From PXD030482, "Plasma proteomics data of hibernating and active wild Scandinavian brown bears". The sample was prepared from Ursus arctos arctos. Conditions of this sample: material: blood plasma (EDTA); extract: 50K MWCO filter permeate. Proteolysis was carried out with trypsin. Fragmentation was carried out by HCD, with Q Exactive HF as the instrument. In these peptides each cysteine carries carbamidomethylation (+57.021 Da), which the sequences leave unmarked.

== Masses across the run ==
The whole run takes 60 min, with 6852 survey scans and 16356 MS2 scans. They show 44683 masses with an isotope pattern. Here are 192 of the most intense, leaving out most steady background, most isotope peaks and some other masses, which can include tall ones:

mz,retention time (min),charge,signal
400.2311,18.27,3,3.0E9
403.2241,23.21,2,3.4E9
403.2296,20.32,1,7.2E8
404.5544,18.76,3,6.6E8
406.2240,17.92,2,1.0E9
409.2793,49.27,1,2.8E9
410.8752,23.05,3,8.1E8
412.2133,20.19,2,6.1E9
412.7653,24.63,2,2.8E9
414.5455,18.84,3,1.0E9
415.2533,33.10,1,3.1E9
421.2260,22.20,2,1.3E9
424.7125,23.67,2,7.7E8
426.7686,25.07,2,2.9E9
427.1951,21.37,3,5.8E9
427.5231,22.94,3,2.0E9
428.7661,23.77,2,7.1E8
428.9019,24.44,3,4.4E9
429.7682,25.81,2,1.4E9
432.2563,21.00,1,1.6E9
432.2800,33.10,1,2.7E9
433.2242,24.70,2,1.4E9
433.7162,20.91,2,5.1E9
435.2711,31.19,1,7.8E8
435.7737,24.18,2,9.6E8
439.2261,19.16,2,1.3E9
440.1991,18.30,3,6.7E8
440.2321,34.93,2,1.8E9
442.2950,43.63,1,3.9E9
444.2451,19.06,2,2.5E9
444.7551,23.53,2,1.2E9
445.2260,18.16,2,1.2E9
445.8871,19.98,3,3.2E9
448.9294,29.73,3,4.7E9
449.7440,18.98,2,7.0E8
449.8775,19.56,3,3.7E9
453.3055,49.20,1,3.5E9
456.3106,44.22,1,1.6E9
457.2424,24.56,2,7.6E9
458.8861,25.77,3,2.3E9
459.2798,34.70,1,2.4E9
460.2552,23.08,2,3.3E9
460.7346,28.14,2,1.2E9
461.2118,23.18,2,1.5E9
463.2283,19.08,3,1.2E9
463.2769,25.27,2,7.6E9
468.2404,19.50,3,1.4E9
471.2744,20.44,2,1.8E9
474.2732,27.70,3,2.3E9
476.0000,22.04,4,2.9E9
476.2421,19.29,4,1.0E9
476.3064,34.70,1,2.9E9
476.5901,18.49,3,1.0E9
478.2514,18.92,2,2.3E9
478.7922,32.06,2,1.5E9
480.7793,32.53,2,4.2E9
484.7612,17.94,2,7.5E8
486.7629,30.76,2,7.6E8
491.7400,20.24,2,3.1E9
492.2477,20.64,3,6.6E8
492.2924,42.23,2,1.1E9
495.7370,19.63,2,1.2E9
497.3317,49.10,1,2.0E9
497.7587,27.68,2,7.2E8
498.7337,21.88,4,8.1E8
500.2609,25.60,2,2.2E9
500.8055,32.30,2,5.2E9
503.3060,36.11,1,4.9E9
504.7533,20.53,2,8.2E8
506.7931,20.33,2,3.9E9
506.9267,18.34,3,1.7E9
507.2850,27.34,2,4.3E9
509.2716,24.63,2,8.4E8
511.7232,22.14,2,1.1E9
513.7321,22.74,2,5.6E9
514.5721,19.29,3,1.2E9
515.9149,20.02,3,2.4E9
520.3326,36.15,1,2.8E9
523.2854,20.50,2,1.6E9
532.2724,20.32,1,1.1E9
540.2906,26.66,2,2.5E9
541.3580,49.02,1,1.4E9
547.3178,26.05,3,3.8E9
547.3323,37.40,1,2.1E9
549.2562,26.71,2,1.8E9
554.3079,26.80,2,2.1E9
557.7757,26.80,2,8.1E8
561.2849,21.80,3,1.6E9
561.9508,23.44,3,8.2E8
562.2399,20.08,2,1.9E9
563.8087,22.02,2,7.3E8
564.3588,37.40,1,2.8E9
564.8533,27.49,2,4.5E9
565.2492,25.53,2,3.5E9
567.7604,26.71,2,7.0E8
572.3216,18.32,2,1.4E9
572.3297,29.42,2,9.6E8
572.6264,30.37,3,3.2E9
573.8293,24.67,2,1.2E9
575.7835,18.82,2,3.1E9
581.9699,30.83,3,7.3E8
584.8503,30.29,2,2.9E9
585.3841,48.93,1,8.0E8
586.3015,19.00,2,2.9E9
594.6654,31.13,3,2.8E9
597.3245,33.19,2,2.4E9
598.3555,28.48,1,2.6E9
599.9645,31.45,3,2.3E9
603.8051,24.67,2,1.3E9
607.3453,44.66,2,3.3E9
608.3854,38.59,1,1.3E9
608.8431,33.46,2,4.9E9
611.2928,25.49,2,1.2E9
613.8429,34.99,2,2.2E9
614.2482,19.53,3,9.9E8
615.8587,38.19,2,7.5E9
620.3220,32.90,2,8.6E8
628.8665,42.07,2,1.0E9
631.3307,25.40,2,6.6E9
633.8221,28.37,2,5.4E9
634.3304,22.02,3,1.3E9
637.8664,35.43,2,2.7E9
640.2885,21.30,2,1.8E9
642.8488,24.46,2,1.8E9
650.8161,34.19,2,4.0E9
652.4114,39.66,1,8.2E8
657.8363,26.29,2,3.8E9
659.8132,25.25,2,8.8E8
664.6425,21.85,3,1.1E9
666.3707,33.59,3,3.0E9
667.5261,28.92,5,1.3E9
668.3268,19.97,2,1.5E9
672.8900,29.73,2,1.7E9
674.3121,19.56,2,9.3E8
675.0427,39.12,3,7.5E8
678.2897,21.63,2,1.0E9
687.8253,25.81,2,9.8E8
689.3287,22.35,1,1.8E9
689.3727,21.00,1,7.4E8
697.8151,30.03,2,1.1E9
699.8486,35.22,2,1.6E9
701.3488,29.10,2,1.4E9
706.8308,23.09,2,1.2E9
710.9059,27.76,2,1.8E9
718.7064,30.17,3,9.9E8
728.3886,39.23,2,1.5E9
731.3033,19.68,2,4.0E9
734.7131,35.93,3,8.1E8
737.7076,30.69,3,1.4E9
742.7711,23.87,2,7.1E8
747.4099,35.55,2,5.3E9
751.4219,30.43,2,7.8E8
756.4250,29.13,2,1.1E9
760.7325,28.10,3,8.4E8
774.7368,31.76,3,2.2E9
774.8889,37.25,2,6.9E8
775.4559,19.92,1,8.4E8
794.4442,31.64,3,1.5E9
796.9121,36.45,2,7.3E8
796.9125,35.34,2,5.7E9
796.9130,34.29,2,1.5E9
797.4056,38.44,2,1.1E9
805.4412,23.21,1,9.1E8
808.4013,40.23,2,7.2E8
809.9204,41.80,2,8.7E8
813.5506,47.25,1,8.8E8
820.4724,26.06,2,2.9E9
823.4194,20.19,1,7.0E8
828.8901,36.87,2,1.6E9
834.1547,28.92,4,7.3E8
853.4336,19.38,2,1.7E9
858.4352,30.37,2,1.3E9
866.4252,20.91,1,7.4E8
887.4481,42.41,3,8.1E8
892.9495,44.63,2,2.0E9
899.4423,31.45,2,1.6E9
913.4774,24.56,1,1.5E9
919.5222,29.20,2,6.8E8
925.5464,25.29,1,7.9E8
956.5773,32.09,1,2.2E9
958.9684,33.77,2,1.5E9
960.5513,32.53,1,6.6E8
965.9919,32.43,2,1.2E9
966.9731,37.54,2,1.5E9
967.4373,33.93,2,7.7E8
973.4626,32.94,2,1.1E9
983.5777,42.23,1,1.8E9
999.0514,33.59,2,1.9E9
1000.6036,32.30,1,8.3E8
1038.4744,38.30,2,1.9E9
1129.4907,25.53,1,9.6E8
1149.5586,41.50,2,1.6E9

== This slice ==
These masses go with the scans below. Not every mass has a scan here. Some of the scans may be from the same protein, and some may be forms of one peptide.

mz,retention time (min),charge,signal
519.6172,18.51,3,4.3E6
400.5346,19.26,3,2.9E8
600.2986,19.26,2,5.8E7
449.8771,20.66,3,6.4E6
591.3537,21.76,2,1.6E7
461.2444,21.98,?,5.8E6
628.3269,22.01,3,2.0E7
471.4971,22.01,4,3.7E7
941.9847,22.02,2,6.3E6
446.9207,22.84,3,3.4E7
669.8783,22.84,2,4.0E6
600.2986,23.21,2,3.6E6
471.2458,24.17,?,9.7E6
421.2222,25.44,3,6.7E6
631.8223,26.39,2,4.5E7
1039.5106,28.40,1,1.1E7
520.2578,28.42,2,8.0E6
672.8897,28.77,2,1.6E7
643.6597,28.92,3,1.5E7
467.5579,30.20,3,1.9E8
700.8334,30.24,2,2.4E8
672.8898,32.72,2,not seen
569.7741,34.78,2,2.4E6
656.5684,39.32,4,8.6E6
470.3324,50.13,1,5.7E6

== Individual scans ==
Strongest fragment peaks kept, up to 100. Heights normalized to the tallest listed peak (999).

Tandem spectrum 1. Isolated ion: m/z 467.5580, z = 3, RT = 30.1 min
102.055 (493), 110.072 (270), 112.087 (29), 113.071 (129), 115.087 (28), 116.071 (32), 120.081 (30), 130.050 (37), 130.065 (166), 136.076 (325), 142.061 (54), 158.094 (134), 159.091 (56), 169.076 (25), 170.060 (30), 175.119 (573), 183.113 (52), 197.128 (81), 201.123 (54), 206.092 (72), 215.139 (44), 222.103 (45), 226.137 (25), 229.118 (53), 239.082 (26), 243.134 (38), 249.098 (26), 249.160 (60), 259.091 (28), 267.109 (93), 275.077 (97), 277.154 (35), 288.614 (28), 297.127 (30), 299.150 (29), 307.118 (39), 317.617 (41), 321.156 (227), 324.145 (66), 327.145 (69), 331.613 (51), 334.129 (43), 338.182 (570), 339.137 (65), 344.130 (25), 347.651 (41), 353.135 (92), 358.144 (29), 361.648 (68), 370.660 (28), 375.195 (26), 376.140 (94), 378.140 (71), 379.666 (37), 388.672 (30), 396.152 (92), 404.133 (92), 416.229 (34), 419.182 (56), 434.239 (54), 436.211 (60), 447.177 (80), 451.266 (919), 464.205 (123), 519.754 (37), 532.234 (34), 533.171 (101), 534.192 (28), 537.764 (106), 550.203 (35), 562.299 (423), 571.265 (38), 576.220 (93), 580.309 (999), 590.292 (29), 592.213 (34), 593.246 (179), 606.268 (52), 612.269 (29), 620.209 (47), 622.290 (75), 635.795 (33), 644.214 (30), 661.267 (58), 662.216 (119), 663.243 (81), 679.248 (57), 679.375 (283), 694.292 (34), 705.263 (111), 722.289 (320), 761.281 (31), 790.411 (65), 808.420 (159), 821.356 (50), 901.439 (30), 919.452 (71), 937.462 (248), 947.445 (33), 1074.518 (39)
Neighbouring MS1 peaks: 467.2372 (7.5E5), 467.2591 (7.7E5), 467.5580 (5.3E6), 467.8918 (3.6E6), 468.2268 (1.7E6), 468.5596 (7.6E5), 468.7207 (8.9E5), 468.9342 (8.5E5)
Proposed peptide: [Delta:H(2)C(2)]-NWHEEVELYR [very likely, 90%]
Source protein: Apolipoprotein A-I (APOA1, A0A452S0P0, Ursus americanus)
Assignments: 580.31 is y4 | 451.27 is y3 | 175.12 is y1 | 338.18 is y2 | 102.06 is E immonium | 562.30 is y4-H2O | 136.08 is Y immonium | 722.29 is b5 | 679.38 is y5 | 110.07 is H immonium | 937.46 is y7 | 321.16 is y2-NH3 | 593.25 is b4 | 808.42 is y6 | 158.09 is y1-NH3 | 113.07 is a1 | 464.21 is b3 | 705.26 is b5-NH3 | 537.76 is y8^2+ | 267.11 is int. HE | 576.22 is b4-NH3 | 353.14 is b5-NH3^2+ | 396.15 is int. HEE | 447.18 is b3-NH3 | 622.29 is y9-NH3^2+ | 378.14 is int. HEE-H2O | 919.45 is y7-H2O | 327.15 is b2 | 361.65 is b5^2+ | 324.15 is int. WH | 790.41 is y6-H2O | 436.21 is a3 | 249.16 is int. LY-CO | 159.09 is W immonium | 201.12 is int. EV-CO | 434.24 is y3-NH3 | 229.12 is int. EV | 821.36 is b6 | 215.14 is int. EL-CO | 1074.52 is y8 | 243.13 is int. EL | 277.15 is int. LY | 694.29 is a5 | 297.13 is b4^2+ | 299.15 is a2 | 112.09 is R-NH3 immonium | 288.61 is b4-NH3^2+ | 259.09 is int. EE | 249.10 is int. HE-H2O | 226.14 is y3^2+

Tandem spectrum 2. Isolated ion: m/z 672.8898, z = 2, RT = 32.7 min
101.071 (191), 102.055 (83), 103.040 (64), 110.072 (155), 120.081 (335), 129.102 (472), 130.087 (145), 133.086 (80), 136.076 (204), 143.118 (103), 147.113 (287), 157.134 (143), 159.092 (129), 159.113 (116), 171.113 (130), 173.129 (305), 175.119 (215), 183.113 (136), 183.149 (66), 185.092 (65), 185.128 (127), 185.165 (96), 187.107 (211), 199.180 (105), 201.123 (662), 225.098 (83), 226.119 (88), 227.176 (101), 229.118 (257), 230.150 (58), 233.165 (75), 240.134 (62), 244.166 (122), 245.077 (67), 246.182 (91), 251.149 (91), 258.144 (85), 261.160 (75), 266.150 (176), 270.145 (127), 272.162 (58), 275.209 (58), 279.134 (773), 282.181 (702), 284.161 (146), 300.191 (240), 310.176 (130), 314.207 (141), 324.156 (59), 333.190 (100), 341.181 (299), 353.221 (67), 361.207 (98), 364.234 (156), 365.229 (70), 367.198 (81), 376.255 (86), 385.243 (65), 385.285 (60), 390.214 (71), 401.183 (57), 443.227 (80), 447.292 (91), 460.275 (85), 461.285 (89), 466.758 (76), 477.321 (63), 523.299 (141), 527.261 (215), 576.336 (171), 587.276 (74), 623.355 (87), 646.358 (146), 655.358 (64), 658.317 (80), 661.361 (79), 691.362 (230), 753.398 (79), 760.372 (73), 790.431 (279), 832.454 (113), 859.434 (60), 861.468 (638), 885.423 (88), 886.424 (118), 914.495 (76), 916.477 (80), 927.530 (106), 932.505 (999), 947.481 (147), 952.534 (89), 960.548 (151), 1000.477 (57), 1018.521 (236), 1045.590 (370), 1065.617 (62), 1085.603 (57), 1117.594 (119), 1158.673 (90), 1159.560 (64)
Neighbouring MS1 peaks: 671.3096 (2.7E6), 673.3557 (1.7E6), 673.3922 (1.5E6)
Proposed peptide: VSLLAAVDEATKK [near certain, 99%]
Source protein: Apolipoprotein A-I (APOA1, A0A452S0P0, Ursus americanus)
Assignments: 932.51 is y9 | 282.18 is b3-H2O | 861.47 is y8 | 129.10 is y1-H2O | 1045.59 is y10 | 147.11 is y1 | 790.43 is y7 | 300.19 is b3 | 691.36 is y6 | 187.11 is b2 | 576.34 is y5 | 130.09 is y1-NH3 | 314.21 is int. SLL | 523.30 is y10^2+ | 159.11 is a2 | 447.29 is y4 | 1158.67 is y11 | 623.36 is y12^2+ | 376.26 is y3 | 102.06 is E immonium | 466.76 is y9^2+ | 914.50 is y9-H2O | 385.24 is int. SLLA | 275.21 is y2

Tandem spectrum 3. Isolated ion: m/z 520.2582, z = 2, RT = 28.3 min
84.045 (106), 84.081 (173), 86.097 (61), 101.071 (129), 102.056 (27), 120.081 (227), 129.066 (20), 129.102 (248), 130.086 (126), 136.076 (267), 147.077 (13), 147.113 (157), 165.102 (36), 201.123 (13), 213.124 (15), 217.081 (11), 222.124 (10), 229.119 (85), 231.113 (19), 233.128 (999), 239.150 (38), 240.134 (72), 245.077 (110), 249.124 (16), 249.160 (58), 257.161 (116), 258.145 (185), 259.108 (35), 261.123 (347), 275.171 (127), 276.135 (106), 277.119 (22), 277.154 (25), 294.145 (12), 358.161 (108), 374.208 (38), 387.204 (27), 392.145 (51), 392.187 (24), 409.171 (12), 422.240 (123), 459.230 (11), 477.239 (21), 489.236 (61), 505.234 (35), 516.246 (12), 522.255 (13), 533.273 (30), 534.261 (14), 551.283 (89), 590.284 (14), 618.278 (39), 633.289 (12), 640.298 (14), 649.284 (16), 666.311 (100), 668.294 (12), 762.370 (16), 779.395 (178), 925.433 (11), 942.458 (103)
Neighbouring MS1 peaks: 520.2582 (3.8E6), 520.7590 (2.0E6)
Proposed peptide: PYLDEFQK [near certain, 99%]
Source protein: Apolipoprotein A-I (APOA1, A0A452S0P0, Ursus americanus)
Assignments: 233.13 is a2 | 261.12 is b2 | 136.08 is Y immonium | 129.10 is y1-H2O | 120.08 is F immonium | 258.15 is y2-NH3 | 779.40 is y6 | 84.08 is K-NH3 immonium | 147.11 is y1 | 101.07 is Q immonium | 275.17 is y2 | 130.09 is y1-NH3 | 422.24 is y3 | 257.16 is y2-H2O | 245.08 is int. DE | 358.16 is int. LDE | 276.14 is int. FQ | 84.05 is E-H2O immonium | 942.46 is y7 | 666.31 is y5 | 551.28 is y4 | 229.12 is int. LD | 86.10 is L/I immonium | 489.24 is b4 | 249.16 is int. YL-CO | 392.15 is int. DEF | 618.28 is b5 | 374.21 is b3 | 259.11 is int. EF-H2O | 505.23 is int. LDEF | 533.27 is y4-H2O | 102.06 is E immonium | 277.15 is int. YL | 277.12 is int. EF | 762.37 is y6-NH3 | 249.12 is int. EF-CO | 649.28 is y5-NH3 | 534.26 is y4-NH3 | 590.28 is a5 | 201.12 is int. LD-CO | 217.08 is int. DE-CO | 925.43 is y7-NH3

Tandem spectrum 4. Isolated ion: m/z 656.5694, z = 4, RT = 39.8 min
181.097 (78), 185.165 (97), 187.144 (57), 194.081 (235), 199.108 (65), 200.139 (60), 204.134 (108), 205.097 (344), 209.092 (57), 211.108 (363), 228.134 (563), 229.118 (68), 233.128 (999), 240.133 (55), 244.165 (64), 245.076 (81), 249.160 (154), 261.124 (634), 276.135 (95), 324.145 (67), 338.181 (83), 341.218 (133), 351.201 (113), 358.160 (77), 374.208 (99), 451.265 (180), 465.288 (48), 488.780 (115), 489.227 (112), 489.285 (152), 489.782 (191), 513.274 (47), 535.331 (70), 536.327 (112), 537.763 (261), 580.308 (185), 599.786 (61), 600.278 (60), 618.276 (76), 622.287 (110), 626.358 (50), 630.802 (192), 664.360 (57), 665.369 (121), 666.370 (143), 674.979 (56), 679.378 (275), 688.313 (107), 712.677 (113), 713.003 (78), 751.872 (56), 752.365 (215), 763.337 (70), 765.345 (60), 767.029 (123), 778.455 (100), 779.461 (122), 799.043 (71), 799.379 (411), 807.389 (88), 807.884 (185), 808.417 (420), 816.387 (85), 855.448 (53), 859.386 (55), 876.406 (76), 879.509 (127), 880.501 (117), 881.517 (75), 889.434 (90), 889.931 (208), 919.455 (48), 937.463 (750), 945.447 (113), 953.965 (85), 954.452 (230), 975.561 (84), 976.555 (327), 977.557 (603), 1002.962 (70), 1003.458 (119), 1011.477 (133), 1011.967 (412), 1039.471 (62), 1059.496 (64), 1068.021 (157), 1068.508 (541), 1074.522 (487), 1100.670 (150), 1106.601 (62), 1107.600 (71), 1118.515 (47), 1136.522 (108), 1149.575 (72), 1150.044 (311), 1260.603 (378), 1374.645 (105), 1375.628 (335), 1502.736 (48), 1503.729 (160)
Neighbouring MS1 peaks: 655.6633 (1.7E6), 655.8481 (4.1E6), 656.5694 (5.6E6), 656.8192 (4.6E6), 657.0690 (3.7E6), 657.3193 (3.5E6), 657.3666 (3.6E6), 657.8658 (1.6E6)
Relative to scan 1, the neutral mass is about 1222.60 Da heavier. Recurring here: scan 1's y2, y3, y4, y5, y6, y7, y8 and y8^2+.
Proposed peptide: VQPYLDEFQKN[Deamidated]WHEEVELYR [near certain, 98%]
Source protein: Apolipoprotein A-I (APOA1, A0A452S0P0, Ursus americanus)
Assignments: 233.13 is int. PY-CO | 937.46 is y7 | 261.12 is int. PY | 228.13 is b2 | 1068.51 is y16^2+ | 1074.52 is y8 | 808.42 is y6 | 1011.97 is y15^2+ | 799.38 is y18^3+ | 1260.60 is y9 | 211.11 is b2-NH3 | 1375.63 is y10 | 1150.04 is y17^2+ | 679.38 is y5 | 537.76 is y8^2+ | 954.45 is y14^2+ | 752.37 is y11^2+ | 889.93 is y13^2+ | 630.80 is y9^2+ | 580.31 is y4 | 807.88 is y12-NH3^2+ | 451.27 is y3 | 1503.73 is y11 | 767.03 is y17^3+ | 1003.46 is y15-NH3^2+ | 945.45 is y14-H2O^2+ | 712.68 is y16^3+ | 622.29 is y9-NH3^2+ | 688.31 is y10^2+ | 374.21 is int. PYL | 276.14 is int. FQ | 807.39 is y12-H2O^2+ | 816.39 is y12^2+ | 338.18 is y2 | 245.08 is int. DE | 358.16 is int. LDE | 618.28 is int. PYLDE | 1002.96 is y15-H2O^2+ | 229.12 is int. LD | 324.15 is int. WH | 1059.50 is y16-H2O^2+ | 599.79 is y18^4+ | 200.14 is a2 | 765.35 is int. PYLDEF | 674.98 is y15^3+ | 919.46 is y7-H2O

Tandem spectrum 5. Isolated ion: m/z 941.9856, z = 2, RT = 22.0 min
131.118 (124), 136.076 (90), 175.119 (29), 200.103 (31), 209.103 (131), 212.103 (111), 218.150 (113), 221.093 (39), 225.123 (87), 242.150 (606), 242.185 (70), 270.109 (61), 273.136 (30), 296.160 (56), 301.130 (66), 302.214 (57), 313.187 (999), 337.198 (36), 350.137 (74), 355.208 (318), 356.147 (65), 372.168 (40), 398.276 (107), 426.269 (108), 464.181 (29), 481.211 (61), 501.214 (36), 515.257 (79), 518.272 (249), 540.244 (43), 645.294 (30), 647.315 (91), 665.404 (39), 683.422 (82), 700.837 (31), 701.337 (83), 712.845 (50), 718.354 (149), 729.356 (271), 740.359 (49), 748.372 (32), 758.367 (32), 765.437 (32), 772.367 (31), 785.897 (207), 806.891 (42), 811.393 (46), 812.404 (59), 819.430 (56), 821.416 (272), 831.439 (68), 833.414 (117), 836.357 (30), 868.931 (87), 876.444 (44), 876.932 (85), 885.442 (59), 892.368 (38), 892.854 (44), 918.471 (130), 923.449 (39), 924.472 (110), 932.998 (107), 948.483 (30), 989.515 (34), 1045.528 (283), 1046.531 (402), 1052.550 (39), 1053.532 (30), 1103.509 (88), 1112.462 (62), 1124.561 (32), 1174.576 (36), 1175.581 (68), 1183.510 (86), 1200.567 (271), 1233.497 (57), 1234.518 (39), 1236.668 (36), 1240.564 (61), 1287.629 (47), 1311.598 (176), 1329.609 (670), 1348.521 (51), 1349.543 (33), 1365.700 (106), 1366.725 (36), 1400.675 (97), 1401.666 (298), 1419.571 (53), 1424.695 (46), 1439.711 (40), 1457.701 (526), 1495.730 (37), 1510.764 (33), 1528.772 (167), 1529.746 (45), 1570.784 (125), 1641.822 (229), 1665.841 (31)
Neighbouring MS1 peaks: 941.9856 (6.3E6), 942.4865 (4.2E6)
Proposed peptide: LQALKED[Dehydrated]GGASLAEYHAK [very likely, 85%]
Source protein: Apolipoprotein A-I (APOA1, A0A452S0P0, Ursus americanus)
Assignments: 313.19 is b3 | 1329.61 is y13 | 242.15 is b2 | 1457.70 is y14 | 1046.53 is y10 | 355.21 is y3 | 821.42 is y16^2+ | 729.36 is y14^2+ | 1200.57 is y12 | 518.27 is y4 | 1641.82 is y16 | 785.90 is y15^2+ | 1311.60 is y13-H2O | 1528.77 is b15 | 718.35 is y6 | 209.10 is int. HA | 918.47 is y8 | 1570.78 is y15 | 833.41 is b16^2+ | 218.15 is y2 | 426.27 is b4 | 398.28 is a4 | 1365.70 is b14 | 647.32 is y5 | 136.08 is Y immonium | 868.93 is b17^2+ | 225.12 is b2-NH3 | 876.93 is y17-NH3^2+ | 515.26 is y10-NH3^2+ | 242.19 is int. LK | 831.44 is y7 | 301.13 is int. YH | 885.44 is y17^2+ | 812.40 is y16-H2O^2+ | 296.16 is b3-NH3 | 819.43 is b8-H2O | 372.17 is int. YHA | 665.40 is b6-H2O | 1236.67 is b13 | 337.20 is y3-H2O | 989.52 is y9 | 1510.76 is b15-H2O | 200.10 is int. QA | 273.14 is int. YH-CO | 948.48 is b10-NH3

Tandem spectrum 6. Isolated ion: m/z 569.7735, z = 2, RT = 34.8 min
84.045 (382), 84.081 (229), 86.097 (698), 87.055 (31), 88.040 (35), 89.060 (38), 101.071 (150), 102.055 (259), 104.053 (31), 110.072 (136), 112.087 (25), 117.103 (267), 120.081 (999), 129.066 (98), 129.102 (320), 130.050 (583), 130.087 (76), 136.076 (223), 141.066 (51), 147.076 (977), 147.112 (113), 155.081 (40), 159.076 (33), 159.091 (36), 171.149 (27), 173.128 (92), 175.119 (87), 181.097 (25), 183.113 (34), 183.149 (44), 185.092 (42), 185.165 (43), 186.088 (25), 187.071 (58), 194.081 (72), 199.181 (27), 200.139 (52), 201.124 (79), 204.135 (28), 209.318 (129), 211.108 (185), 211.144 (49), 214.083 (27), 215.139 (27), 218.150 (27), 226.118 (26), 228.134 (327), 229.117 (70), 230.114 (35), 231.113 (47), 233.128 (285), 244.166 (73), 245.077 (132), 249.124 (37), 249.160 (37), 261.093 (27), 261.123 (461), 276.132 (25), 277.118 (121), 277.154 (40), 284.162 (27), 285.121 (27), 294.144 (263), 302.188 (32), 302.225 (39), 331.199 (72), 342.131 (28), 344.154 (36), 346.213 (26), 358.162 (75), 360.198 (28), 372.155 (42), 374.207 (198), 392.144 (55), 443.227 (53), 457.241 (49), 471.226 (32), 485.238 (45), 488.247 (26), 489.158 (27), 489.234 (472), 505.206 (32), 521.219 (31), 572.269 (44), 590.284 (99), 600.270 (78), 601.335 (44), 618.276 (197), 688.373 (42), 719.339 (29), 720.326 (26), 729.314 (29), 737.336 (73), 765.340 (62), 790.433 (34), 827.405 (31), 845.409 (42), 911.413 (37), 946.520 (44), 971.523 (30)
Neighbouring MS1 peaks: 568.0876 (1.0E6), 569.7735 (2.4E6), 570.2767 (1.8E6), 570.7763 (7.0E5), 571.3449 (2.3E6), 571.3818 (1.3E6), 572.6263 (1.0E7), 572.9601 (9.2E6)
Proposed peptide: VQPYLDEFQ [near certain, 98%]
Source protein: Apolipoprotein A-I (APOA1, A0A452S0P0, Ursus americanus)
Assignments: 120.08 is F immonium | 147.08 is y1 | 86.10 is L/I immonium | 130.05 is y1-NH3 | 489.23 is int. PYLD | 261.12 is int. PY | 84.05 is E-H2O immonium | 228.13 is b2 | 233.13 is int. PY-CO | 294.14 is y2 | 102.06 is E immonium | 136.08 is Y immonium | 374.21 is int. PYL | 618.28 is int. PYLDE | 211.11 is b2-NH3 | 101.07 is Q immonium | 245.08 is int. DE | 277.12 is y2-NH3 | 129.07 is y1-H2O | 201.12 is int. LD-CO | 358.16 is int. LDE | 229.12 is int. LD | 765.34 is int. PYLDEF | 392.14 is int. DEF | 200.14 is a2 | 601.34 is b5 | 845.41 is b7 | 277.15 is int. YL | 911.41 is y7 | 249.16 is int. YL-CO | 88.04 is D immonium | 471.23 is b4-NH3 | 488.25 is b4 | 226.12 is int. QP | 276.13 is y2-H2O

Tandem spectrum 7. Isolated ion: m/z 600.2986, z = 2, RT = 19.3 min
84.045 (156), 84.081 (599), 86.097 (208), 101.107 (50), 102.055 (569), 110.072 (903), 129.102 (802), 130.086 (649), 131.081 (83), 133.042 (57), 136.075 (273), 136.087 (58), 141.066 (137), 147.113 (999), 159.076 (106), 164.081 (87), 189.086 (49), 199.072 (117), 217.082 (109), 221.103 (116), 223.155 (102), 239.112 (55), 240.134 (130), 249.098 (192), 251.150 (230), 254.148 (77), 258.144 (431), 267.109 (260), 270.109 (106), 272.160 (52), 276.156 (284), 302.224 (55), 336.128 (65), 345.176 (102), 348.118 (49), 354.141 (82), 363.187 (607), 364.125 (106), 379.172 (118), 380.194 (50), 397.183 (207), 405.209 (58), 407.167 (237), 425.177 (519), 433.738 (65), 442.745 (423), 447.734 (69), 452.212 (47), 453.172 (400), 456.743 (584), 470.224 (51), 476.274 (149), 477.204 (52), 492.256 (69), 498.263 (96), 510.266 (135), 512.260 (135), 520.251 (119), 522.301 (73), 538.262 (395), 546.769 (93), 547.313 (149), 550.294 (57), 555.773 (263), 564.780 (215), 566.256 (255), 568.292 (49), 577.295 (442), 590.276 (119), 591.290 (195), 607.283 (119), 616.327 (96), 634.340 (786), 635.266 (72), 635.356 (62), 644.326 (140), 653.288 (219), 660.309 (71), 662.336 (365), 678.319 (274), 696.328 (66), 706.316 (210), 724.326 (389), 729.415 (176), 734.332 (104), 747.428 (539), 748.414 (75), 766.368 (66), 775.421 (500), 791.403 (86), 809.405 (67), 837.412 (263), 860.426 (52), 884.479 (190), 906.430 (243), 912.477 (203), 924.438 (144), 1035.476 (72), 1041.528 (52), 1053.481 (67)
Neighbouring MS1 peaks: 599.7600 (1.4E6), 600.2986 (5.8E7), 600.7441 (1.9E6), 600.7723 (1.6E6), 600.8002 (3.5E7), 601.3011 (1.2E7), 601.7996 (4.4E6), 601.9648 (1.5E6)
Proposed peptide: ASEHLS[Formyl]ALSEK [very likely, 90%]
Source protein: Apolipoprotein A-I (APOA1, A0A452S0P0, Ursus americanus)
Assignments: 147.11 is y1 | 110.07 is H immonium | 129.10 is y1-H2O | 130.09 is y1-NH3 | 363.19 is y3 | 84.08 is K-NH3 immonium | 456.74 is y8^2+ | 102.06 is E immonium | 425.18 is b4 | 775.42 is y7 | 258.14 is y2-H2O | 538.26 is b5 | 724.33 is b7 | 662.34 is y6 | 276.16 is y2 | 555.77 is y10-H2O^2+ | 837.41 is b8 | 267.11 is int. EH | 906.43 is b9-H2O | 407.17 is b4-H2O | 251.15 is int. HL | 653.29 is b6 | 564.78 is y10^2+ | 706.32 is b7-H2O | 86.10 is L/I immonium | 397.18 is a4 | 912.48 is y8 | 591.29 is p-H2O^2+ | 249.10 is int. EH-H2O | 84.05 is E-H2O immonium | 547.31 is y5 | 476.27 is y4 | 924.44 is b9 | 644.33 is y6-H2O | 141.07 is b2-H2O | 510.27 is a5 | 512.26 is y9-H2O^2+ | 520.25 is b5-H2O | 199.07 is int. SE-H2O | 217.08 is int. SE | 270.11 is b3-H2O | 159.08 is b2 | 345.18 is y3-H2O | 223.16 is int. HL-CO | 131.08 is a2 | 354.14 is int. SEH | 254.15 is int. ALS-H2O | 1035.48 is b10-H2O | 447.73 is y8-H2O^2+ | 1053.48 is b10 | 696.33 is a7 | 336.13 is int. SEH-H2O | 239.11 is int. EH-CO | 272.16 is int. ALS | 1041.53 is y9 | 101.11 is K immonium | 380.19 is int. EHL | 189.09 is int. SE-CO

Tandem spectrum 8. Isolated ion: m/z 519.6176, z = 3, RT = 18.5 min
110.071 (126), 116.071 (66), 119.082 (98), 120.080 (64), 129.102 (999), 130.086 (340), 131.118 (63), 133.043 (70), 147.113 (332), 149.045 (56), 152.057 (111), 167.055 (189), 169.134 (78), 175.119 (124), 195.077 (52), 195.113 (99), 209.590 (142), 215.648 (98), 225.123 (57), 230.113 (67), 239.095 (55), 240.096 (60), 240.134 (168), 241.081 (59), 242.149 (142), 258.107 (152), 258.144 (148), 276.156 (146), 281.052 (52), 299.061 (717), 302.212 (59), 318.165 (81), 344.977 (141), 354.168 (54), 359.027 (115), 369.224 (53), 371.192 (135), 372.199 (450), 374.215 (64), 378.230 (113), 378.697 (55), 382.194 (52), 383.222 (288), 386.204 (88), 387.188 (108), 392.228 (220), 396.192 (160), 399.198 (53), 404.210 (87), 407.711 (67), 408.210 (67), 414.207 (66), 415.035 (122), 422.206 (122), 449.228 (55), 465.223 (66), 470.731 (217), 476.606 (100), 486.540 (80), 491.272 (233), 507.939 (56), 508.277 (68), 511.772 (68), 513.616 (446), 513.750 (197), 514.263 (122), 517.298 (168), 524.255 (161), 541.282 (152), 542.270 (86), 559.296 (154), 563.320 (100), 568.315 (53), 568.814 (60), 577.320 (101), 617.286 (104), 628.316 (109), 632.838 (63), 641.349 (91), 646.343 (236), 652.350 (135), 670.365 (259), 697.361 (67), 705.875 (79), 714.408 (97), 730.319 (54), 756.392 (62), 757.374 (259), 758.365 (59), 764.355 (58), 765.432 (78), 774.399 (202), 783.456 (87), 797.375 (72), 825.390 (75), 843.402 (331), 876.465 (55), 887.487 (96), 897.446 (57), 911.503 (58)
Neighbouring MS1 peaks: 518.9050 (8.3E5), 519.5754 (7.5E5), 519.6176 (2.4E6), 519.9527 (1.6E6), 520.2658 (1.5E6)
Proposed peptide: EGARQKLQELQEK [near certain, 99%]
Source protein: Apolipoprotein A-I (APOA1, A0A452S0P0, Ursus americanus)
Assignments: 129.10 is y1-H2O | 513.62 is p-H2O^3+ | 130.09 is y1-NH3 | 147.11 is y1 | 383.22 is b7-H2O^2+ | 670.37 is b6 | 757.37 is y6-NH3 | 646.34 is y5 | 392.23 is b7^2+ | 774.40 is y6 | 517.30 is y4 | 524.26 is b5-H2O | 396.19 is b4-H2O | 258.11 is b3 | 258.14 is y2-H2O | 276.16 is y2 | 242.15 is int. LQ | 371.19 is int. LQE | 652.35 is b6-H2O | 387.19 is y3-NH3 | 577.32 is b10^2+ | 476.61 is y12^3+ | 563.32 is y9-H2O^2+ | 714.41 is y12^2+ | 887.49 is y7 | 641.35 is b11^2+ | 386.20 is y3-H2O | 404.21 is y3 | 783.46 is b7 | 542.27 is b5 | 705.88 is b12^2+ | 765.43 is b7-H2O | 511.77 is b9-H2O^2+ | 697.36 is b12-NH3^2+ | 230.11 is a3 | 414.21 is b4 | 632.84 is b11-NH3^2+ | 756.39 is y6-H2O | 240.10 is b3-H2O | 568.81 is b10-NH3^2+ | 911.50 is b8 | 378.70 is y6-H2O^2+ | 568.32 is b10-H2O^2+

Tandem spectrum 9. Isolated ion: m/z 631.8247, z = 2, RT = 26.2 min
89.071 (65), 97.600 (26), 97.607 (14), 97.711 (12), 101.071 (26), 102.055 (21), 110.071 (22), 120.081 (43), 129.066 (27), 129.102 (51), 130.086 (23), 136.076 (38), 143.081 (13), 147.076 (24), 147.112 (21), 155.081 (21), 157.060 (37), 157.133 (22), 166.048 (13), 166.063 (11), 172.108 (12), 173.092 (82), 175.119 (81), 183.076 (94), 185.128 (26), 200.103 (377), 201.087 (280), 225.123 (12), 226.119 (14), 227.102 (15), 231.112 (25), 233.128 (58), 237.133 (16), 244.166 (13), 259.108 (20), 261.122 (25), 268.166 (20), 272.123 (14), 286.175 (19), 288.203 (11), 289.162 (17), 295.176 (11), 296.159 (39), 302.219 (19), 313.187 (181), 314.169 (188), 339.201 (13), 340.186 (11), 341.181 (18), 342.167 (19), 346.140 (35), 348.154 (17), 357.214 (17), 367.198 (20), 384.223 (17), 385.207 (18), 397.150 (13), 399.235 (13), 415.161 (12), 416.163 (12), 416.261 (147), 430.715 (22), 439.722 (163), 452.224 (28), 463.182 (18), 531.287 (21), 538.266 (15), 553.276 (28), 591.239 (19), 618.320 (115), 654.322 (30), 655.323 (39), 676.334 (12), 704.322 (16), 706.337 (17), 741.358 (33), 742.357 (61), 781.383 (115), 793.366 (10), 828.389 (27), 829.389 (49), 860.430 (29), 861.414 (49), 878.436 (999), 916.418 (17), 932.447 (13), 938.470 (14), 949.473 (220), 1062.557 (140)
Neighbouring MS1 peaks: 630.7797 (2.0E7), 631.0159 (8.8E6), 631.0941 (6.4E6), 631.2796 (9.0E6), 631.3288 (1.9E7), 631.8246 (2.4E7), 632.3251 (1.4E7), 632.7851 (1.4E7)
Proposed peptide: AQLAPYSDQLR at M+1 [very likely, 85%]
Source protein: Apolipoprotein A-I (APOA1, A0A452S0P0, Ursus americanus)
Assignments: 878.44 is y7 | 200.10 is b2 | 949.47 is y8 | 313.19 is b3 | 439.72 is y7^2+ | 416.26 is y3 | 1062.56 is y9 | 781.38 is y6 | 618.32 is y5 | 183.08 is b2-NH3 | 175.12 is y1 | 233.13 is int. PY-CO | 829.39 is b8-H2O M+1 | 861.41 is y7-NH3 | 296.16 is b3-NH3 | 136.08 is Y immonium | 860.43 is y7-H2O | 828.39 is b8-H2O | 185.13 is int. LA | 101.07 is Q immonium | 261.12 is int. PY | 157.13 is int. LA-CO | 430.72 is y7-H2O^2+ | 531.29 is y4 | 367.20 is b4-NH3 | 591.24 is int. PYSDQ | 463.18 is int. PYSD | 384.22 is b4 | 348.15 is int. PYS | 704.32 is int. PYSDQL | 932.45 is y8-NH3 | 399.24 is y3-NH3 | 172.11 is a2 | 295.18 is b3-H2O | 288.20 is y2

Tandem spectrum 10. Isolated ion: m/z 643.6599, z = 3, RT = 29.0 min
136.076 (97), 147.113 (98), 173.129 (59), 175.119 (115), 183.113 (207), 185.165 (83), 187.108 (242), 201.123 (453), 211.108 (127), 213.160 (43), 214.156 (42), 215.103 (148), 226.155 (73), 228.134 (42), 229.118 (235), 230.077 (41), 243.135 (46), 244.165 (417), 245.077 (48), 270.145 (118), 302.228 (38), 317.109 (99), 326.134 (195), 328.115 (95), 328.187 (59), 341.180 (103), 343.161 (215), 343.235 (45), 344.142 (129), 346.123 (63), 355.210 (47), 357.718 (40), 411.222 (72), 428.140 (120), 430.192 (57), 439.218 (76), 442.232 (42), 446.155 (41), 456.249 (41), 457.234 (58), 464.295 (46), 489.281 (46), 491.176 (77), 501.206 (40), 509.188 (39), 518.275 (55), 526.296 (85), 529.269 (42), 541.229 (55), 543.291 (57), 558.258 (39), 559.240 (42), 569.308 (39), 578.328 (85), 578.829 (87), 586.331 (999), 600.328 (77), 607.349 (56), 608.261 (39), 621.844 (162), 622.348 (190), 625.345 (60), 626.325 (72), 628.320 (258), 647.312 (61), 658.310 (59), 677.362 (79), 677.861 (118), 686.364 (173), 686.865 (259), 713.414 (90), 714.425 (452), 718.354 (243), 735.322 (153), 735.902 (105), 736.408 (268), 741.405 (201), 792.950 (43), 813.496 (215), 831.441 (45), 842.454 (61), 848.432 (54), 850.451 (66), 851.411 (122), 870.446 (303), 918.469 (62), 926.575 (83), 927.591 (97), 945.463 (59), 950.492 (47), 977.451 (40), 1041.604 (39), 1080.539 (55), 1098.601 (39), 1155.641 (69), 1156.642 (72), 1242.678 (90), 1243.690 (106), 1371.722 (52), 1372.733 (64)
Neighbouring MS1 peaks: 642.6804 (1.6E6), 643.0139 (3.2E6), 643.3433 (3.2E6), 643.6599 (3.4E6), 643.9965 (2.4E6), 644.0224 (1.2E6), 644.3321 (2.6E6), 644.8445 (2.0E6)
Proposed peptide: [Formyl]-LQALKEDGGASLAEYHAK [toss-up, 40%]
Source protein: Apolipoprotein A-I (APOA1, A0A452S0P0, Ursus americanus), if the peptide is right
Assignments: 201.12 is y2-NH3 | 718.35 is y6 | 270.15 is b2 | 341.18 is b3 | 147.11 is y1 | 136.08 is Y immonium | 918.47 is y8 | 647.31 is y5 | 518.28 is y4 | 1080.54 is b11-H2O | 355.21 is y3 | 831.44 is y7 | 442.23 is b8^2+

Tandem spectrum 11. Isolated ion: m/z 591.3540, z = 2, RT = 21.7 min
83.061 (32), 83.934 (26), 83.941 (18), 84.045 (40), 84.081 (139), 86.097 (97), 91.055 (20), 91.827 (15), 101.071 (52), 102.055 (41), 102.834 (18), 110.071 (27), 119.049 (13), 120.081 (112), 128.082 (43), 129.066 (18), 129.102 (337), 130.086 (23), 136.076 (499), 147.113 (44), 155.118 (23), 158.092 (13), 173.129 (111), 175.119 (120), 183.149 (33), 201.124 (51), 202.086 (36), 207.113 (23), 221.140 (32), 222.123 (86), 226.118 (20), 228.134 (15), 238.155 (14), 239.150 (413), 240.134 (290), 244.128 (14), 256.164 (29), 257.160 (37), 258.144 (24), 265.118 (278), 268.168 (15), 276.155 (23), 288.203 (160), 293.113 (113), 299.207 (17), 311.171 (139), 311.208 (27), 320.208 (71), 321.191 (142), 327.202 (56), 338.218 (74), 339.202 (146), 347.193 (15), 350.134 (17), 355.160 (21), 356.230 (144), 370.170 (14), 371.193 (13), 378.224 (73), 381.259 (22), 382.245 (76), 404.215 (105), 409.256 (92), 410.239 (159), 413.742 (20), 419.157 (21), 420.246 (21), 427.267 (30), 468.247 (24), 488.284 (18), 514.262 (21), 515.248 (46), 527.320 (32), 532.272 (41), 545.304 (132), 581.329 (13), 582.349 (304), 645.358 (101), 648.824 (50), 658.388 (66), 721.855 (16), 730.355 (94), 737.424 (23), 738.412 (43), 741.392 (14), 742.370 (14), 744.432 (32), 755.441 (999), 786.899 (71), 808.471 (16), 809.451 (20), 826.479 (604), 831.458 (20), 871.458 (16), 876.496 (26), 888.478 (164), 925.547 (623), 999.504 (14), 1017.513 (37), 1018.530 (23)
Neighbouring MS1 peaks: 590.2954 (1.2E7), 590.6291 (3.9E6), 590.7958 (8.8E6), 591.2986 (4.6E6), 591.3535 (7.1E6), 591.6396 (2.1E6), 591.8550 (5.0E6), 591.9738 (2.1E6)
Proposed peptide: QKVAPLGAELR [near certain, 99%]
Source protein: Apolipoprotein A-I (APOA1, A0A452S0P0, Ursus americanus)
Assignments: 755.44 is y7 | 925.55 is y9 | 826.48 is y8 | 239.15 is b2-H2O | 582.35 is p-H2O^2+ | 240.13 is b2-NH3 | 288.20 is y2 | 410.24 is b4-NH3 | 339.20 is b3-NH3 | 356.23 is b3 | 84.08 is K-NH3 immonium | 545.30 is y5 | 175.12 is y1 | 86.10 is L/I immonium | 409.26 is b4-H2O | 338.22 is b3-H2O | 378.22 is y7^2+ | 658.39 is y6 | 101.07 is a1 | 738.41 is y7-NH3 | 102.06 is E immonium | 84.05 is E-H2O immonium | 257.16 is b2 | 527.32 is y10^2+ | 427.27 is b4 | 876.50 is b9-H2O | 468.25 is int. PLGAE | 737.42 is y7-H2O | 413.74 is y8^2+ | 809.45 is y8-NH3 | 129.07 is int. GA | 488.28 is y4 | 299.21 is int. KVA | 808.47 is y8-H2O | 268.17 is int. VAP | 371.19 is int. LGAE | 581.33 is int. PLGAEL | 158.09 is y1-NH3

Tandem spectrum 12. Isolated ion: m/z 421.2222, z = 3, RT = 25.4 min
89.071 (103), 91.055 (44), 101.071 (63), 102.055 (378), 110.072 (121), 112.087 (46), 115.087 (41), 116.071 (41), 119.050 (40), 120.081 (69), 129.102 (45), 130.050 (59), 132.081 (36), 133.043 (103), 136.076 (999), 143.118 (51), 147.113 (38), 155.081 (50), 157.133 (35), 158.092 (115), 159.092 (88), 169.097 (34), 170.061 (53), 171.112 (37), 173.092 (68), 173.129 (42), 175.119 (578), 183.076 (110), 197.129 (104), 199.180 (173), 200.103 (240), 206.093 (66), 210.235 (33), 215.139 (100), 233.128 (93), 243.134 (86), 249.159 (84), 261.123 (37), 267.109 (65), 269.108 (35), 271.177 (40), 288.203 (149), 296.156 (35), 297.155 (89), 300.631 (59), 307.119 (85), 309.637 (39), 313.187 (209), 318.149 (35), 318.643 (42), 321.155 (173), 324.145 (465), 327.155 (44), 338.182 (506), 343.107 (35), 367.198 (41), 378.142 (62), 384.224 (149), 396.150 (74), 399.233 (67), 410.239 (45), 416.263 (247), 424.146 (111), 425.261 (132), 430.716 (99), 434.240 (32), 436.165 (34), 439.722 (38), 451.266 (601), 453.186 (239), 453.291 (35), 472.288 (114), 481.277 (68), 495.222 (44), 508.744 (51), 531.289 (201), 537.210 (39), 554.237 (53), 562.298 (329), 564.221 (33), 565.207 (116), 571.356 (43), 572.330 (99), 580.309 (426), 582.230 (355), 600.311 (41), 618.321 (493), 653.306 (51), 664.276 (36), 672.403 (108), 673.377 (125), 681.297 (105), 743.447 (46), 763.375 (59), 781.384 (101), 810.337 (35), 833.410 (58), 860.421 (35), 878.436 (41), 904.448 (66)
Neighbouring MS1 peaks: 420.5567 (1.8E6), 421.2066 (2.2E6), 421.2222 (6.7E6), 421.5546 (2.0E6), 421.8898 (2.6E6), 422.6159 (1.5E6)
Proposed peptide: AQLAPYSDQLR [near certain, 99%]
Source protein: Apolipoprotein A-I (APOA1, A0A452S0P0, Ursus americanus)
Assignments: 136.08 is Y immonium | 175.12 is y1 | 618.32 is y5 | 416.26 is y3 | 200.10 is b2 | 313.19 is b3 | 531.29 is y4 | 288.20 is y2 | 384.22 is b4 | 158.09 is y1-NH3 | 183.08 is b2-NH3 | 781.38 is y6 | 430.72 is y7-H2O^2+ | 481.28 is b5 | 399.23 is y3-NH3 | 101.07 is Q immonium | 763.38 is y6-H2O | 112.09 is R-NH3 immonium | 410.24 is int. QLAP | 878.44 is y7 | 367.20 is b4-NH3 | 600.31 is y5-H2O | 271.18 is y2-NH3 | 439.72 is y7^2+ | 860.42 is y7-H2O
Looks chimeric with: WHEEVEIYR/3 at m/z 420.87, with 324.15 is b2 | 338.18 is y2 | 451.27 is y3 | 453.19 is b3 | 580.31 is y4 | 582.23 is b4 | 681.30 is b5 | 810.34 is b6

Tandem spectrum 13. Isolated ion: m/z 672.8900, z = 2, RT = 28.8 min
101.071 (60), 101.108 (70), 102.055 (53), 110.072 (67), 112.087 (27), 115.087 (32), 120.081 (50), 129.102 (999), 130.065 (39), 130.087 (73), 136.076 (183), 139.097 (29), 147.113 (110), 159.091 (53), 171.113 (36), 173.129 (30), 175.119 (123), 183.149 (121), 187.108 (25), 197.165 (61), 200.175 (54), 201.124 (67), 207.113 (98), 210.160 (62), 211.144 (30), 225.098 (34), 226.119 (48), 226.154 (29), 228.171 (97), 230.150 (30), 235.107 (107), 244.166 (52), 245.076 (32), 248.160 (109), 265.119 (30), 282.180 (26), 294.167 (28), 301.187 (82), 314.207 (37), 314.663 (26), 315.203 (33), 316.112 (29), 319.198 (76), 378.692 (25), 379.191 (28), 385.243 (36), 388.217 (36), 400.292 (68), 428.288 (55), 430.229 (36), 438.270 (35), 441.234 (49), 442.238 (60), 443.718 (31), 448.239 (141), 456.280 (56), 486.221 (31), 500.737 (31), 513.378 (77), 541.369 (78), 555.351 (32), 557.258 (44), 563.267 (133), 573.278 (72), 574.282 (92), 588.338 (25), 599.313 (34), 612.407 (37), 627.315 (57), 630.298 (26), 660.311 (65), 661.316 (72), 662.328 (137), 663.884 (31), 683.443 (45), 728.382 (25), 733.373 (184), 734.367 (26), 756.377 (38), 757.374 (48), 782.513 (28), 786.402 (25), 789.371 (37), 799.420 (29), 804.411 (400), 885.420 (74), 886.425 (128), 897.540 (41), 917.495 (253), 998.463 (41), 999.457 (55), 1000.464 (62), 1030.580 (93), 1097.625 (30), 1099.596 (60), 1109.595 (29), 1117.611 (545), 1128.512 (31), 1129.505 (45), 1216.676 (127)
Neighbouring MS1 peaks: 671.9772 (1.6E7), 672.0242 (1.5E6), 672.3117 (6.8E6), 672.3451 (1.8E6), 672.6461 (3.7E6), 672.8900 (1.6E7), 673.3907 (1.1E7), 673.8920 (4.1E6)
Proposed peptide: KVSLLAAVDEATK [near certain, 99%]
Source protein: Apolipoprotein A-I (APOA1, A0A452S0P0, Ursus americanus)
Assignments: 129.10 is y1-H2O | 1117.61 is y11 | 804.41 is y8 | 917.50 is y9 | 733.37 is y7 | 448.24 is y4 | 563.27 is y5 | 1216.68 is y12 | 147.11 is y1 | 248.16 is y2 | 228.17 is b2 | 1030.58 is y10 | 301.19 is y3-H2O | 541.37 is b5 | 513.38 is a5 | 319.20 is y3 | 130.09 is y1-NH3 | 101.11 is a1 | 400.29 is a4 | 201.12 is int. SL | 210.16 is b2-H2O | 1099.60 is y11-H2O | 428.29 is b4 | 200.18 is a2 | 102.06 is E immonium | 683.44 is b7 | 897.54 is b9 | 314.21 is int. SLL | 612.41 is b6 | 171.11 is int. AV | 385.24 is int. SLLA | 430.23 is y4-H2O | 315.20 is b3 | 245.08 is int. DE | 663.88 is p-H2O^2+ | 211.14 is b2-NH3 | 173.13 is int. SL-CO | 230.15 is y2-H2O | 1097.63 is b11 | 316.11 is int. DEA | 782.51 is b8 | 187.11 is int. VS | 786.40 is y8-H2O

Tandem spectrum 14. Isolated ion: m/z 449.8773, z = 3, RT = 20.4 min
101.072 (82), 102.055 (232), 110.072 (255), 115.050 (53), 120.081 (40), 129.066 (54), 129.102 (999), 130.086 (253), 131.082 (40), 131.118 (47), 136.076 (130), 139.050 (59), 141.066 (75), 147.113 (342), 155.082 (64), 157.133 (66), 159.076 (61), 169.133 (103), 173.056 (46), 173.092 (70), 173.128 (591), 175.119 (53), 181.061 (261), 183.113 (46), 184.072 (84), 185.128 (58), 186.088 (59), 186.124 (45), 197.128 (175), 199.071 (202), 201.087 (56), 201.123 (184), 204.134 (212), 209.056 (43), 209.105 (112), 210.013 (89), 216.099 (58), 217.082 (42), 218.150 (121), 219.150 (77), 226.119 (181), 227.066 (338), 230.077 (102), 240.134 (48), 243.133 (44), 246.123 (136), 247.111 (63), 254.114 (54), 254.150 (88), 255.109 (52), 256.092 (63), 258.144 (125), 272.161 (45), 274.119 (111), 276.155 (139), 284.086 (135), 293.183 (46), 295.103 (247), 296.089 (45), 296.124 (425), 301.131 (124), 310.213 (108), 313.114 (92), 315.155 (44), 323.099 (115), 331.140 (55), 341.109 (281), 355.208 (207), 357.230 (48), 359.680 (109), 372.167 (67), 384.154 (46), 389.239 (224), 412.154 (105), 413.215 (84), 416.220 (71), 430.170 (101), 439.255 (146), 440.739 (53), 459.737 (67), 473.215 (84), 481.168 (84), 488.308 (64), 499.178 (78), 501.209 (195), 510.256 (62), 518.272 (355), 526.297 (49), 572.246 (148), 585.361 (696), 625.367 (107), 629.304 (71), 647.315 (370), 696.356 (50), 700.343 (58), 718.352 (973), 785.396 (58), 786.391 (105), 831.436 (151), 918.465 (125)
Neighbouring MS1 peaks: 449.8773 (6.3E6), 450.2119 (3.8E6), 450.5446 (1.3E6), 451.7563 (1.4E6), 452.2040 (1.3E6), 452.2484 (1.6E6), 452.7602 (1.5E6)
Relative to scan 5, this peptide measures about 535.35 Da lighter. Recurring here: that scan's y2, y3, y4, y5, y6, y7 and y8.
Proposed peptide: EDGGASLAEYHAK [near certain, 99%]
Source protein: Apolipoprotein A-I (APOA1, A0A452S0P0, Ursus americanus)
Assignments: 129.10 is y1-H2O | 718.35 is y6 | 647.32 is y5 | 518.27 is y4 | 147.11 is y1 | 227.07 is b2-H2O | 341.11 is b4-H2O | 110.07 is H immonium | 130.09 is y1-NH3 | 102.06 is a1 | 355.21 is y3 | 501.21 is int. AEYH | 201.12 is y2-NH3 | 831.44 is y7 | 284.09 is b3-H2O | 136.08 is Y immonium | 918.47 is y8 | 218.15 is y2 | 359.68 is y6^2+ | 230.08 is int. DGG | 430.17 is int. EYH | 254.15 is int. ASL-H2O | 499.18 is b6-H2O | 416.22 is y7^2+ | 629.30 is y5-H2O | 372.17 is int. YHA | 459.74 is y8^2+ | 186.09 is int. GGA | 700.34 is y6-H2O | 216.10 is int. GAS | 272.16 is int. ASL | 315.16 is y5-H2O^2+ | 217.08 is a2

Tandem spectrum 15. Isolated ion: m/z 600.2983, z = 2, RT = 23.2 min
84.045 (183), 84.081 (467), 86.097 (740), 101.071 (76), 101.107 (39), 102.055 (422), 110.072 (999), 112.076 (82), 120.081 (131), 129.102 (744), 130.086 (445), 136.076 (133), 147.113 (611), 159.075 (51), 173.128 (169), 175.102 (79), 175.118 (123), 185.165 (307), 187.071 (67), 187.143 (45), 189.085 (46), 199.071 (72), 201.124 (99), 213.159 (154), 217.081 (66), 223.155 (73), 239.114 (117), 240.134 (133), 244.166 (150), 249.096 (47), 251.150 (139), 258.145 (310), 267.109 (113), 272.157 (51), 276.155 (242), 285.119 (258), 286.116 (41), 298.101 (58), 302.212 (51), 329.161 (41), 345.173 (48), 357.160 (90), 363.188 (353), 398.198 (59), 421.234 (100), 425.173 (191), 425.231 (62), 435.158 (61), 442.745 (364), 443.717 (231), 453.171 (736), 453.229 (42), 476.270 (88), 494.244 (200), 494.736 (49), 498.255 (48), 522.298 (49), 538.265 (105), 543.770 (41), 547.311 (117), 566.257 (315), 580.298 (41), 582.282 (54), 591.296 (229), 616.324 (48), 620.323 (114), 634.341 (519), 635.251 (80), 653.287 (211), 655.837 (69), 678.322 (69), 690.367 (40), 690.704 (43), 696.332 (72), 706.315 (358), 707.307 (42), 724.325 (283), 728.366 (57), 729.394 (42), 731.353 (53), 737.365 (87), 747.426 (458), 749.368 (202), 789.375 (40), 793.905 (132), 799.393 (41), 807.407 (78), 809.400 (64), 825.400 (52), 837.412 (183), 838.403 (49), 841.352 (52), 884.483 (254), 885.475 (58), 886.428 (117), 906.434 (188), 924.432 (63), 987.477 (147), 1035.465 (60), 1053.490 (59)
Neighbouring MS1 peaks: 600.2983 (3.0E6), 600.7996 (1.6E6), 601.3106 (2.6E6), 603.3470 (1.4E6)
The same precursor as scan 7, but 4 min later. A modification may sit on another residue here, which would move the fragments between the two sites. Shared peaks include scan 7's b8, b9, b10, y1, y2, y3, y4 and y5.
Proposed peptide: AS[Formyl]EHLSALSEK [toss-up, 55%] / [Formyl]-ASEHLSALSEK [long shot, 30%]
Source protein: Apolipoprotein A-I (APOA1, A0A452S0P0, Ursus americanus)
Assignments for the leading candidate: 110.07 is H immonium | 129.10 is y1-H2O | 86.10 is L/I immonium | 453.17 is b4 | 147.11 is y1 | 634.34 is y6 | 84.08 is K-NH3 immonium | 747.43 is y7 | 130.09 is y1-NH3 | 102.06 is E immonium | 442.75 is y8^2+ | 706.32 is b7-H2O | 363.19 is y3 | 566.26 is b5 | 258.15 is y2-H2O | 724.33 is b7 | 884.48 is y8 | 276.16 is y2 | 591.30 is p-H2O^2+ | 653.29 is b6 | 906.43 is b9-H2O | 837.41 is b8 | 84.05 is E-H2O immonium | 173.13 is int. LS-CO | 251.15 is int. HL | 239.11 is int. EH-CO | 547.31 is y5 | 267.11 is int. EH | 538.27 is a5 | 201.12 is int. LS | 476.27 is y4 | 223.16 is int. HL-CO | 199.07 is int. SE-H2O | 696.33 is a7 | 187.07 is b2 | 217.08 is int. SE | 924.43 is b9 | 435.16 is b4-H2O | 1035.47 is b10-H2O | 1053.49 is b10 | 298.10 is b3-H2O | 159.08 is a2 | 345.17 is y3-H2O | 498.26 is y9-H2O^2+ | 616.32 is y6-H2O | 249.10 is int. EH-H2O | 189.09 is int. SE-CO | 101.11 is K immonium

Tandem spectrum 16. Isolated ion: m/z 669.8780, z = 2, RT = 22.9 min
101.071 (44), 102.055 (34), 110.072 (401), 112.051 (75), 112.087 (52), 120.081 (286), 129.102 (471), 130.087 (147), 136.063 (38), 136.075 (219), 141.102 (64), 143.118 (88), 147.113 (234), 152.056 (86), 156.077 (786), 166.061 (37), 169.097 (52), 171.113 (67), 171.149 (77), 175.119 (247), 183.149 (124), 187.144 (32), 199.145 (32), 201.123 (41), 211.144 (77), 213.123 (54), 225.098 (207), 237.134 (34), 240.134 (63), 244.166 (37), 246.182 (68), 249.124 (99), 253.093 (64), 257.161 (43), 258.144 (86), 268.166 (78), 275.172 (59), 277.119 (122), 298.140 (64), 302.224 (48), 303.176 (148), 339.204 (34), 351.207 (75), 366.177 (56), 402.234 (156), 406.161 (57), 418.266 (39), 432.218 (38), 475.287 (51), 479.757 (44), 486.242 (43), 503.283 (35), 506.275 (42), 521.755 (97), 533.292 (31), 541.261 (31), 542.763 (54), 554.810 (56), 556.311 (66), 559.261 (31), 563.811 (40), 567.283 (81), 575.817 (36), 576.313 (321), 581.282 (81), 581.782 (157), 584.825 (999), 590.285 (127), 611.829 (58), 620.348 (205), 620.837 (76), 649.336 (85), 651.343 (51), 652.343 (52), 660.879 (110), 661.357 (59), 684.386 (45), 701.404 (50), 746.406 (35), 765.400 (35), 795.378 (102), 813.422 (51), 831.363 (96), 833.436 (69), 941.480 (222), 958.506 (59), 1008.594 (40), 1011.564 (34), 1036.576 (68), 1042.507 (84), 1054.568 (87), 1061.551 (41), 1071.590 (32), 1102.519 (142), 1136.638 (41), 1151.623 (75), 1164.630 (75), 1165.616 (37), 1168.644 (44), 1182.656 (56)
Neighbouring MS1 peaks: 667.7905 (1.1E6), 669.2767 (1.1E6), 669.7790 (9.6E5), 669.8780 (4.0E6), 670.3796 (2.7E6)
Proposed peptide: VAPLGAELREGAR [near certain, 99%]
Source protein: Apolipoprotein A-I (APOA1, A0A452S0P0, Ursus americanus)
Assignments: 584.83 is y11^2+ | 576.31 is y11-NH3^2+ | 175.12 is y1 | 941.48 is y9-NH3 | 620.35 is y12^2+ | 303.18 is y3 | 660.88 is p-H2O^2+ | 143.12 is a2 | 1054.57 is y10-NH3 | 268.17 is b3 | 1151.62 is y11-NH3 | 351.21 is y6^2+ | 1164.63 is b12 | 1036.58 is b10 | 171.11 is b2 | 661.36 is p-NH3^2+ | 958.51 is y9 | 611.83 is y12-NH3^2+ | 112.09 is R-NH3 immonium | 813.42 is y7-NH3 | 701.40 is y6 | 684.39 is y6-NH3 | 479.76 is y9^2+ | 1168.64 is y11 | 1136.64 is a12 | 432.22 is y4 | 575.82 is y11-H2O^2+ | 102.06 is E immonium | 339.20 is int. APLG | 1071.59 is y10

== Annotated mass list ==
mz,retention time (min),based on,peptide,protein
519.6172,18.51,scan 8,EGARQKLQELQEK,APOA1
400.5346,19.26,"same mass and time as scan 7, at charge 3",ASEHLS[Formyl]ALSEK,APOA1
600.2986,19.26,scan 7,ASEHLS[Formyl]ALSEK,APOA1
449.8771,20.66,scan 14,EDGGASLAEYHAK,APOA1
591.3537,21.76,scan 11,QKVAPLGAELR,APOA1
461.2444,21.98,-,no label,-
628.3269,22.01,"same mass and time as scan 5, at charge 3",LQALKED[Dehydrated]GGASLAEYHAK,APOA1
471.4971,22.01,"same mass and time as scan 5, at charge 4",LQALKED[Dehydrated]GGASLAEYHAK,APOA1
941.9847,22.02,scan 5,LQALKED[Dehydrated]GGASLAEYHAK,APOA1
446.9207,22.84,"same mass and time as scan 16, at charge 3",VAPLGAELREGAR,APOA1
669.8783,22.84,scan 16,VAPLGAELREGAR,APOA1
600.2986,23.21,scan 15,AS[Formyl]EHLSALSEK (site uncertain),APOA1
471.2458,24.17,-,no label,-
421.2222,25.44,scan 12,AQLAPYSDQLR,APOA1
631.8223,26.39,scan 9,AQLAPYSDQLR at M+1,APOA1
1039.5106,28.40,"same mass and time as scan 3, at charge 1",PYLDEFQK,APOA1
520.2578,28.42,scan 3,PYLDEFQK,APOA1
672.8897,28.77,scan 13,KVSLLAAVDEATK,APOA1
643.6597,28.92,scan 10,[Formyl]-LQALKEDGGASLAEYHAK (only a guess),"APOA1, if the peptide is right"
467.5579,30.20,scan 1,[Delta:H(2)C(2)]-NWHEEVELYR,APOA1
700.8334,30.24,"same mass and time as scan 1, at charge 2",[Delta:H(2)C(2)]-NWHEEVELYR,APOA1
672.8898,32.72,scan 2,VSLLAAVDEATKK,APOA1
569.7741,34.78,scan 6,VQPYLDEFQ,APOA1
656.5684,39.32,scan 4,VQPYLDEFQKN[Deamidated]WHEEVELYR,APOA1
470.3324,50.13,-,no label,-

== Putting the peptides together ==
- Scans 1, 2, 3, 4, 5, 6, 7, 8, 9, 11, 12, 13, 14, 15 and 16: 13 peptides of Apolipoprotein A-I (APOA1, A0A452S0P0, Ursus americanus). These scans cover residues 120-163, 184-194, 201-229 and 249-262 of its 266 residues. Scan 10 may belong here too.